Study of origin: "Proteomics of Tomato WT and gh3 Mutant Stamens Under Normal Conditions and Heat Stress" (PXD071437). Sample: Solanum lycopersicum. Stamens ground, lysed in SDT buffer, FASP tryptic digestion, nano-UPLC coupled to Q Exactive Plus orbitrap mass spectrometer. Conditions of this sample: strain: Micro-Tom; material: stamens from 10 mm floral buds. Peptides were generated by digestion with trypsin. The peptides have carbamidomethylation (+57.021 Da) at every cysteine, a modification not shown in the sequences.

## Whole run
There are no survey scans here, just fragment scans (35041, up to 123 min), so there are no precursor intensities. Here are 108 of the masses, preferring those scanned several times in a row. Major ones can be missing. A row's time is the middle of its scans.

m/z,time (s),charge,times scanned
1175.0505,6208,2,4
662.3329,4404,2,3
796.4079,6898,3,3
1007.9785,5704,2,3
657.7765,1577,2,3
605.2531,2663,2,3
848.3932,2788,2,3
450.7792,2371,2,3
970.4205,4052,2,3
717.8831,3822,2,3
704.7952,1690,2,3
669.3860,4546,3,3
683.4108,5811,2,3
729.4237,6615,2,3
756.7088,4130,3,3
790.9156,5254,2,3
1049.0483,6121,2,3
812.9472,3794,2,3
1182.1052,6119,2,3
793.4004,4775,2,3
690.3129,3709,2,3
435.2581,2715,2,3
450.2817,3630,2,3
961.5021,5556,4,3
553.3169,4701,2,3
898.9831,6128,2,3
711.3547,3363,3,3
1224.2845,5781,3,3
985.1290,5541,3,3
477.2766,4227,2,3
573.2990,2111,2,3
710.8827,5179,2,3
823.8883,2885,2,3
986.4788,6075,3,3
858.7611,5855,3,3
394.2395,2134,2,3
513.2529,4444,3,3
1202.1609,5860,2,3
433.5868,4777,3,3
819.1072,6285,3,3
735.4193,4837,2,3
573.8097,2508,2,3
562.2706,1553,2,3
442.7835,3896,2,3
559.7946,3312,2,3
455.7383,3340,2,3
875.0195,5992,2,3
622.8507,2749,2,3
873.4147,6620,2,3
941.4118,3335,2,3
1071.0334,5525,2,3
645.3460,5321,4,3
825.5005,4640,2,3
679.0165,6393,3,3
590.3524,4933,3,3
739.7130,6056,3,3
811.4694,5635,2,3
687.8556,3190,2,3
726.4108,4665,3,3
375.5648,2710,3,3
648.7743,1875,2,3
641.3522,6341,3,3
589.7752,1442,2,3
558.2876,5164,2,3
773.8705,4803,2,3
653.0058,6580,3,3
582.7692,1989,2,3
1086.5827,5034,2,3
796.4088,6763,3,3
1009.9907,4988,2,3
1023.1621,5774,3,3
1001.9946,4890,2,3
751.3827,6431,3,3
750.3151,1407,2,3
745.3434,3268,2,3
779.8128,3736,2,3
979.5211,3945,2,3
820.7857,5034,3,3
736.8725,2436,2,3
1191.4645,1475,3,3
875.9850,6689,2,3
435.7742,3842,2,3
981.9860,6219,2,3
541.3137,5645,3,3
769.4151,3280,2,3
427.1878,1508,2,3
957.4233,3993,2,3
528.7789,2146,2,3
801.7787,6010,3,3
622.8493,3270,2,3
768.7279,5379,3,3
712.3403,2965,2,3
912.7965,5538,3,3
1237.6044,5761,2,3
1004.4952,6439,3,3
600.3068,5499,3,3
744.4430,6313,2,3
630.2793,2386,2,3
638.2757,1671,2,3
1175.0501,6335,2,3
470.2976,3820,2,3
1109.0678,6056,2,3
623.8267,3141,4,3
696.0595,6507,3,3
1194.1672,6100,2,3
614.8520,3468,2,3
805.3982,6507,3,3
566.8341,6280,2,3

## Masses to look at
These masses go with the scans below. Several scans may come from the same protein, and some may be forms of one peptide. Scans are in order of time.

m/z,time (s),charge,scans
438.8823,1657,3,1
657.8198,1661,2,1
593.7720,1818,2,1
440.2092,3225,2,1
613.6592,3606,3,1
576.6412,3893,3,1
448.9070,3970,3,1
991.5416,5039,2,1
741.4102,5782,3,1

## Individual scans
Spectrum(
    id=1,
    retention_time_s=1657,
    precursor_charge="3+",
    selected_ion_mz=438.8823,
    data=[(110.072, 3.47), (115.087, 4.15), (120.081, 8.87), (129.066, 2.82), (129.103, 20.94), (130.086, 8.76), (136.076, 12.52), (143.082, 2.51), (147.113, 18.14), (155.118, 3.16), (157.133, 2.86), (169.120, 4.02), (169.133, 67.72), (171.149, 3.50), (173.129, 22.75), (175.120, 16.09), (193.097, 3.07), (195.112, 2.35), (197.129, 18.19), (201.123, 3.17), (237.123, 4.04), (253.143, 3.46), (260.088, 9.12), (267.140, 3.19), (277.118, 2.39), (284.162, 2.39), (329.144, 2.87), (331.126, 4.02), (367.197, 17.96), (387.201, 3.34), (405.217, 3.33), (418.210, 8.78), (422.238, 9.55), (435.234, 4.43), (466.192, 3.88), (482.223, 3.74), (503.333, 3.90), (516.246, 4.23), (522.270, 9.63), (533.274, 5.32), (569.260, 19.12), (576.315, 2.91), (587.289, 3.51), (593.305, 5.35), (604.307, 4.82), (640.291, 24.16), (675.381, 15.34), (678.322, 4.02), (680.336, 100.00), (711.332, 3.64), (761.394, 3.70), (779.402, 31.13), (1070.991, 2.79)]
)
Candidates, best first:
#1 KFEQAAASDGYK, very strong
Annotation: 147.113 is y1+ +K, 367.197 is y3+ +GY, 482.223 is y4+ +D, 569.260 is y5+ +S, 640.291 is y6+ +A, 711.332 is y7+ +A, 405.217 is b3+ +KFE, 533.274 is b4+ +Q, 267.140 is b4++, 604.307 is b5+ +A, 129.103 is y1-H2O+, 130.086 is y1-NH3+, 387.201 is b3-H2O+, 516.246 is b4-NH3+, 587.289 is b5-NH3+, 576.315 is a5+, 260.088 is int SDG, 329.144 is int EQA, 331.126 is int ASDG, 120.081 is imm F, 136.076 is imm Y

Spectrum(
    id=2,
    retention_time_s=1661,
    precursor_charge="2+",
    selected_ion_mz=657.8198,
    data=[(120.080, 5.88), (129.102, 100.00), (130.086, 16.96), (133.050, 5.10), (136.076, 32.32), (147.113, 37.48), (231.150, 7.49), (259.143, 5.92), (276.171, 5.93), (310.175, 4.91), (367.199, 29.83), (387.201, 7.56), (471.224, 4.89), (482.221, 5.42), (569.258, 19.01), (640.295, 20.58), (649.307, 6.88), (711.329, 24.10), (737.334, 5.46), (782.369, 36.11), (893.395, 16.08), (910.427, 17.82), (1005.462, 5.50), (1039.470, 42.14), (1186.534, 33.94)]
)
Same neutral mass as scan 1, in a different charge state and at about the same time. Shared peaks include scan 1's y1+, y3+, y4+, y5+, y6+ and y7+.
Candidates, best first:
#1 KFEQAAASDGYK, very strong
Annotation: 147.113 is y1+ +K, 310.175 is y2+ +Y, 367.199 is y3+ +G, 482.221 is y4+ +D, 569.258 is y5+ +S, 640.295 is y6+ +A, 711.329 is y7+ +A, 782.369 is y8+ +A, 910.427 is y9+ +Q, 1039.470 is y10+ +E, 1186.534 is y11+ +F, 276.171 is b2+ +KF, 1005.462 is b10+, 129.102 is y1-H2O+, 130.086 is y1-NH3+, 893.395 is y9-NH3+, 259.143 is b2-NH3+, 387.201 is b3-H2O+, 649.307 is precursor-NH3++, 120.080 is imm F, 136.076 is imm Y

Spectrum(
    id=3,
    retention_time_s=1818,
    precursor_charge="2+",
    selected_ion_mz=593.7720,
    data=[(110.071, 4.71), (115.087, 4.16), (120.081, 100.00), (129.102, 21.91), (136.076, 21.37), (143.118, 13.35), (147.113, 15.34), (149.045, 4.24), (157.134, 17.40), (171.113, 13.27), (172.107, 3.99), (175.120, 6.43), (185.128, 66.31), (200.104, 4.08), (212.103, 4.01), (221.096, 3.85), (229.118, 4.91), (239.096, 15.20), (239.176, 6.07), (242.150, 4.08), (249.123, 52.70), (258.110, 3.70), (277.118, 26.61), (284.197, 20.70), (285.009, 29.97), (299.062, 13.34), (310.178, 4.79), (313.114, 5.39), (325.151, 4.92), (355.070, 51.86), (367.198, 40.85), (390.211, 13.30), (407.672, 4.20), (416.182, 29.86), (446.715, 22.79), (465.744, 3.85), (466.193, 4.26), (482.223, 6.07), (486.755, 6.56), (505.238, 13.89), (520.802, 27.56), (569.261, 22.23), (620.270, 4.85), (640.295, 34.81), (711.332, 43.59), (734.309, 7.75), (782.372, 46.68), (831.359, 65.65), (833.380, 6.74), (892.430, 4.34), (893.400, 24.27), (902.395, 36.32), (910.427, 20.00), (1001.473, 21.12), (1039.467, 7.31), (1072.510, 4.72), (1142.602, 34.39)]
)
Relative to scan 2, the neutral mass is about 128.10 Da lighter. Shared peaks include that scan's y3+, y4+, y5+, y6+, y7+, y8+, y9+ and y10+.
Candidates, best first:
#1 FEQAAASDGYK, very strong
Annotation: 147.113 is y1+ +K, 310.178 is y2+ +Y, 367.198 is y3+ +G, 482.223 is y4+ +D, 569.261 is y5+ +S, 640.295 is y6+ +A, 711.332 is y7+ +A, 782.372 is y8+ +A, 910.427 is y9+ +Q, 1039.467 is y10+ +E, 277.118 is b2+ +FE, 129.102 is y1-H2O+, 893.400 is y9-NH3+, 446.715 is y9-H2O++, 249.123 is a2+, 172.107 is int QA-CO, 200.104 is int QA, 258.110 is int EQ, 120.081 is imm F, 136.076 is imm Y
Probably co-isolated: IAVAPNDDTNR [z=2] - 175.120 is y1+, 185.128 is b2+, 284.197 is b3+, 390.211 is y3+, 505.238 is y4+, 734.309 is y6+, 831.359 is y7+, 902.395 is y8+

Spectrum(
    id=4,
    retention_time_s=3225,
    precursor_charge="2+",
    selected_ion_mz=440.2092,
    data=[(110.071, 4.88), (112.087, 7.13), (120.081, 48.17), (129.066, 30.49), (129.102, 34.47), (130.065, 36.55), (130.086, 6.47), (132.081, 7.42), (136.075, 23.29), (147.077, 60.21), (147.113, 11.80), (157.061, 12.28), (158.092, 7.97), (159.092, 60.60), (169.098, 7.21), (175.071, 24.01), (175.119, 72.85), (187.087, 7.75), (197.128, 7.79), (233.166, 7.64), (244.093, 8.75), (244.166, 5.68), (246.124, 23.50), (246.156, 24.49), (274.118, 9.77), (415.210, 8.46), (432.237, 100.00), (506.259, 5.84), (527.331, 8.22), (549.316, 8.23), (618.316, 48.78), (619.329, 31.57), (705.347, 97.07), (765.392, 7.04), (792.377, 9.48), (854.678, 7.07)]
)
Candidates, best first:
#1 SSSWWAR, very strong
Annotation: 175.119 is y1+ +R, 246.156 is y2+ +A, 432.237 is y3+ +W, 618.316 is y4+ +W, 705.347 is y5+ +S, 792.377 is y6+ +S, 175.071 is b2+ +SS, 158.092 is y1-NH3+, 415.210 is y3-NH3+, 157.061 is b2-H2O+, 244.093 is b3-H2O+, 147.077 is a2+, 246.124 is int SW-CO, 274.118 is int SW, 112.087 is imm R-NH3, 159.092 is imm W

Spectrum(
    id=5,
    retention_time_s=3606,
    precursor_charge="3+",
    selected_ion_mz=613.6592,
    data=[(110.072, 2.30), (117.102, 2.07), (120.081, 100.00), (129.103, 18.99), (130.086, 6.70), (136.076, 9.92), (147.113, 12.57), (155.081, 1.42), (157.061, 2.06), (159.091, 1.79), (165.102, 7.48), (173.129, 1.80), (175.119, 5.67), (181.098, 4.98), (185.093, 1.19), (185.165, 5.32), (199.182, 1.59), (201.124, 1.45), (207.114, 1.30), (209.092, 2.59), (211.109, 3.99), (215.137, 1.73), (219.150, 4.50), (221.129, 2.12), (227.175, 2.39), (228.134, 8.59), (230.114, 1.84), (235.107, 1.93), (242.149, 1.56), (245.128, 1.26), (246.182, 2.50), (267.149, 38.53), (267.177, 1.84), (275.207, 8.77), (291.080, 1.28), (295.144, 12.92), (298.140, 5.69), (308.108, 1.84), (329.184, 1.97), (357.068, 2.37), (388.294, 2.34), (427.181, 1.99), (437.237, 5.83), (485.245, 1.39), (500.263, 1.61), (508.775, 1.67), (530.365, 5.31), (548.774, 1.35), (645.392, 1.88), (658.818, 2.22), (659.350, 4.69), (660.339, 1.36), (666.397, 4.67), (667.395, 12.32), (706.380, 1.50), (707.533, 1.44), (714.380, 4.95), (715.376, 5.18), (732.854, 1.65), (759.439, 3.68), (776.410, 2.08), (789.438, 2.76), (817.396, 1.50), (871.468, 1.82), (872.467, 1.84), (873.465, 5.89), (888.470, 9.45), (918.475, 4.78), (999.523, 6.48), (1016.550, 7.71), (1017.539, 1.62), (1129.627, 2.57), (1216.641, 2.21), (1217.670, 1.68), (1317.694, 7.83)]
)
Candidates, best first:
#1 FFVQTSLQENDAAIKK, very strong
Annotation: 147.113 is y1+ +K, 275.207 is y2+ +K, 388.294 is y3+ +I, 530.365 is y5+ +AA, 645.392 is y6+ +D, 759.439 is y7+ +N, 888.470 is y8+ +E, 1016.550 is y9+ +Q, 508.775 is y9++, 1129.627 is y10+ +L, 1216.641 is y11+ +S, 1317.694 is y12+ +T, 659.350 is y12++, 295.144 is b2+ +FF, 129.103 is y1-H2O+, 130.086 is y1-NH3+, 871.468 is y8-NH3+, 999.523 is y9-NH3+, 500.263 is y9-NH3++, 714.380 is y13-H2O++, 267.149 is a2+, 173.129 is int SL-CO, 201.124 is int SL, 228.134 is int VQ, 230.114 is int QT, 242.149 is int LQ, 329.184 is int VQT, 120.081 is imm F, 872.467 is y8-NH3+ 13C

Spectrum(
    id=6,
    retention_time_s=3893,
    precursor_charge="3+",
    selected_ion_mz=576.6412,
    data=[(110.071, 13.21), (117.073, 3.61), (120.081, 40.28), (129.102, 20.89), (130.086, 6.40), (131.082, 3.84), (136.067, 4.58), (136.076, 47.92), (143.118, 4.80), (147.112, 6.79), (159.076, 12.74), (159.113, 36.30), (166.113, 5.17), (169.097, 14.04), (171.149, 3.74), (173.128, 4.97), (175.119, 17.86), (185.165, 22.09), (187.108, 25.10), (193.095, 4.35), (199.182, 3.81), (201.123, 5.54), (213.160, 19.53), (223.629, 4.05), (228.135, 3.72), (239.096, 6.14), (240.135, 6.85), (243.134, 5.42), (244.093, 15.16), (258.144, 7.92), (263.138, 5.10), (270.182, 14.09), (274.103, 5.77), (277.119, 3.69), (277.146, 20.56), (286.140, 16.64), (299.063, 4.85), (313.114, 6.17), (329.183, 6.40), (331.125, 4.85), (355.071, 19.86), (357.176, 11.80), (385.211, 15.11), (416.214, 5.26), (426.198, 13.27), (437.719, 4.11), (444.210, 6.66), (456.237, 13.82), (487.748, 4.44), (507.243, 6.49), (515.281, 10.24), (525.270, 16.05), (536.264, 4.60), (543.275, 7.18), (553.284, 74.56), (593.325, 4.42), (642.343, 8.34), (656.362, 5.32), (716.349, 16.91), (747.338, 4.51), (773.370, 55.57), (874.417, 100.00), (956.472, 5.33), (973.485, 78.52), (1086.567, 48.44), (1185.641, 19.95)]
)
Candidates, best first:
#1 VSADGLVIVTGYPGHSR, very strong
Annotation: 175.119 is y1+ +R, 456.237 is y4+ +GHS, 553.284 is y5+ +P, 277.146 is y5++, 716.349 is y6+ +Y, 773.370 is y7+ +G, 874.417 is y8+ +T, 437.719 is y8++, 973.485 is y9+ +V, 1086.567 is y10+ +I, 1185.641 is y11+ +V, 593.325 is y11++, 187.108 is b2+ +VS, 258.144 is b3+ +A, 543.275 is b6+ +DGL, 642.343 is b7+ +V, 536.264 is y5-NH3+, 169.097 is b2-H2O+, 240.135 is b3-H2O+, 525.270 is b6-H2O+, 159.113 is a2+, 515.281 is a6+, 131.082 is int SA-CO, 159.076 is int SA, 173.128 is int VT-CO, 185.165 is int LV-CO, 201.123 is int VT, 213.160 is int LV, 244.093 is int ADG, 270.182 is int GLV, 274.103 is int SAD, 286.140 is int DGL, 331.125 is int SADG, 357.176 is int ADGL, 385.211 is int DGLV, 110.071 is imm H, 136.076 is imm Y

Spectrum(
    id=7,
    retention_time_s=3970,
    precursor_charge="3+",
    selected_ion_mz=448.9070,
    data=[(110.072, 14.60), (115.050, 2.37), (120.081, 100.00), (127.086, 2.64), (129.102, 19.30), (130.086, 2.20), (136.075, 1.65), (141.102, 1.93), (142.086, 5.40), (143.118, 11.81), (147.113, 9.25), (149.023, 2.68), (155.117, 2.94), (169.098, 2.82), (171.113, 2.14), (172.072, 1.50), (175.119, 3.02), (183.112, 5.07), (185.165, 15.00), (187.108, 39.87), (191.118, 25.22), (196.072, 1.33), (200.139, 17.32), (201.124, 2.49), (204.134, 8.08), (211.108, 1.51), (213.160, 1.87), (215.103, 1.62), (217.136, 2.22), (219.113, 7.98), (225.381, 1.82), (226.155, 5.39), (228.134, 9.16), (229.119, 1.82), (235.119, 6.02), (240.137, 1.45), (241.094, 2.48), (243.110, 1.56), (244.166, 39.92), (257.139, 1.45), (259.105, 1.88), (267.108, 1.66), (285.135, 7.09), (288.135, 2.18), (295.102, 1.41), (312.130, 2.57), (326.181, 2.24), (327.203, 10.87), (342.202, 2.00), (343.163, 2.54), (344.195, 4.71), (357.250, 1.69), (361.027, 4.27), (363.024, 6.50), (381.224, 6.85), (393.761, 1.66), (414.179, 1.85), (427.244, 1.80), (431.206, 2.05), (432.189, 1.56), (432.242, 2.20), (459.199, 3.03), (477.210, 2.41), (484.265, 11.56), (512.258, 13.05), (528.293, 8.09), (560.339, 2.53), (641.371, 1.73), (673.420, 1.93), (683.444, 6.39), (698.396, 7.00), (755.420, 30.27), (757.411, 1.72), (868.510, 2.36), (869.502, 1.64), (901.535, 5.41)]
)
Candidates, best first:
#1 FAGGGSLGGLFHPK, very strong
Annotation: 147.113 is y1+ +K, 244.166 is y2+ +P, 381.224 is y3+ +H, 191.118 is y3++, 528.293 is y4+ +F, 641.371 is y5+ +L, 698.396 is y6+ +G, 755.420 is y7+ +G, 868.510 is y8+ +L, 219.113 is b2+ +FA, 477.210 is b6+, 129.102 is y1-H2O+, 130.086 is y1-NH3+, 226.155 is y2-H2O+, 459.199 is b6-H2O+, 115.050 is int GG, 143.118 is int LG-CO, 171.113 is int LG, 172.072 is int GGG, 183.112 is int SL-H2O, 201.124 is int SL, 228.134 is int LGG, 235.119 is int HP, 243.110 is int AGGG, 257.139 is int FH-CO, 259.105 is int GGGS, 285.135 is int FH, 110.072 is imm H, 120.081 is imm F
Probably co-isolated: DVNLDLIKVEGK [z=3] - 204.134 is y2+, 215.103 is b2+, 432.242 is y4+, 560.339 is y5+, 673.420 is y6+, 901.535 is y8+

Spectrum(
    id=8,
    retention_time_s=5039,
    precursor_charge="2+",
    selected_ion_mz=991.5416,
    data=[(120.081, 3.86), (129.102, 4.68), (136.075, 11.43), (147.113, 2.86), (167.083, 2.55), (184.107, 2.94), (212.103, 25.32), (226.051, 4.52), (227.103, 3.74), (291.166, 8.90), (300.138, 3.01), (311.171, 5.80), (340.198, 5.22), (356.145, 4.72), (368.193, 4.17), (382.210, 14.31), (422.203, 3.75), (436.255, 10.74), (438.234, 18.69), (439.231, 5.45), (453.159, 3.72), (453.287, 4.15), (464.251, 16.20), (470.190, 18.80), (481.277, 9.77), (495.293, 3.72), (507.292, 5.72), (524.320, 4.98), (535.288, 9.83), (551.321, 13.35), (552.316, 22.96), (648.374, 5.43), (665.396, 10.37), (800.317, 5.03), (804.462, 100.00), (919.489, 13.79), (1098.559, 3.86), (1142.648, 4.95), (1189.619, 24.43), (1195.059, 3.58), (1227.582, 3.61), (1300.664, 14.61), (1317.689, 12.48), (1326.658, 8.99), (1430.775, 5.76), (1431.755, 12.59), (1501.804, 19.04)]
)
Candidates, best first:
#1 LGPNVAIQGNVDPGVLFGSK, very strong
Annotation: 147.113 is y1+ +K, 291.166 is y3+ +GS, 438.234 is y4+ +F, 551.321 is y5+ +L, 804.462 is y8+ +PGV, 919.489 is y9+ +D, 1189.619 is y12+ +GNV, 1317.689 is y13+ +Q, 1430.775 is y14+ +I, 1501.804 is y15+ +A, 382.210 is b4+, 481.277 is b5+ +V, 552.316 is b6+ +A, 665.396 is b7+ +I, 1431.755 is b15+, 129.102 is y1-H2O+, 1300.664 is y13-NH3+, 464.251 is b5-NH3+, 535.288 is b6-NH3+, 648.374 is b7-NH3+, 524.320 is a6+, 184.107 is int PN-CO, 212.103 is int PN, 311.171 is int PNV, 368.193 is int GPNV, 495.293 is int PNVAI, 120.081 is imm F

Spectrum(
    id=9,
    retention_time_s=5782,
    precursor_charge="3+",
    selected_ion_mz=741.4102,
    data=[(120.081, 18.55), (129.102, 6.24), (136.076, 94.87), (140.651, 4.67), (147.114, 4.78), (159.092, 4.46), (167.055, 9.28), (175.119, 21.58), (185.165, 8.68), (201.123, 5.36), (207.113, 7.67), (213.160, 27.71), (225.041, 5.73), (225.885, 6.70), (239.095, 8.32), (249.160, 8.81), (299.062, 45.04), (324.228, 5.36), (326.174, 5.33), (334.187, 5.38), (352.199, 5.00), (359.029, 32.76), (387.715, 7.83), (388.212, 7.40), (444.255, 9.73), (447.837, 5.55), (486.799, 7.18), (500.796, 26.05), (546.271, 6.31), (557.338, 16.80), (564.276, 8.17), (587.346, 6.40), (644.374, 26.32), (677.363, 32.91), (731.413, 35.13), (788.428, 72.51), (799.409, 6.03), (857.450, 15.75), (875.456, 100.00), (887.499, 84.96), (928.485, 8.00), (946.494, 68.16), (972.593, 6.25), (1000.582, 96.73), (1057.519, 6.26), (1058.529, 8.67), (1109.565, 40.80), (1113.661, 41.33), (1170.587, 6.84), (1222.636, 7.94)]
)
Candidates, best first:
#1 LTHPDLPLILYASGSGGLLER, very strong
Annotation: 175.119 is y1+ +R, 587.346 is y5+, 644.374 is y6+ +G, 731.413 is y7+ +S, 788.428 is y8+ +G, 875.456 is y9+ +S, 946.494 is y10+ +A, 1109.565 is y11+ +Y, 1222.636 is y12+ +L, 352.199 is b3+ +LTH, 564.276 is b5+ +PD, 677.363 is b6+ +L, 387.715 is b7++ +P, 887.499 is b8+ +L, 444.255 is b8++, 1000.582 is b9+ +I, 500.796 is b9++, 1113.661 is b10+ +L, 557.338 is b10++, 857.450 is y9-H2O+, 928.485 is y10-H2O+, 334.187 is b3-H2O+, 546.271 is b5-H2O+, 972.593 is a9+, 324.228 is int LPL, 326.174 is int PDL, 136.076 is imm Y

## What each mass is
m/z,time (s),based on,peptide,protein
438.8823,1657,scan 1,KFEQAAASDGYK,Methyltransferase type 11 domain-containing protein (A0A3Q7FCQ2)
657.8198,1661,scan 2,KFEQAAASDGYK,Methyltransferase type 11 domain-containing protein (A0A3Q7FCQ2)
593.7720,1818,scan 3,FEQAAASDGYK,Methyltransferase type 11 domain-containing protein (A0A3Q7FCQ2)
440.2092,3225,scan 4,SSSWWAR,Methyltransferase type 11 domain-containing protein (A0A3Q7FCQ2)
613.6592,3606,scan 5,FFVQTSLQENDAAIKK,Methyltransferase type 11 domain-containing protein (A0A3Q7FCQ2)
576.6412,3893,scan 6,VSADGLVIVTGYPGHSR,Methyltransferase type 11 domain-containing protein (A0A3Q7FCQ2)
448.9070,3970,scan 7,FAGGGSLGGLFHPK,Methyltransferase type 11 domain-containing protein (A0A3Q7FCQ2)
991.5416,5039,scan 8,LGPNVAIQGNVDPGVLFGSK,Uroporphyrinogen decarboxylase (A0A3Q7GR78)
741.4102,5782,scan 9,LTHPDLPLILYASGSGGLLER,Uroporphyrinogen decarboxylase (A0A3Q7GR78)

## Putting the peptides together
- Scans 1, 2, 3, 4, 5, 6 and 7: 6 peptides of Methyltransferase type 11 domain-containing protein (LOC101245514, A0A3Q7FCQ2). These scans cover residues 12-25, 180-196 and 213-246 of its 258 residues.
- Scans 8 and 9: 2 peptides of Uroporphyrinogen decarboxylase (LOC101250511, A0A3Q7GR78). These scans cover residues 277-297 and 321-340 of its 388 residues.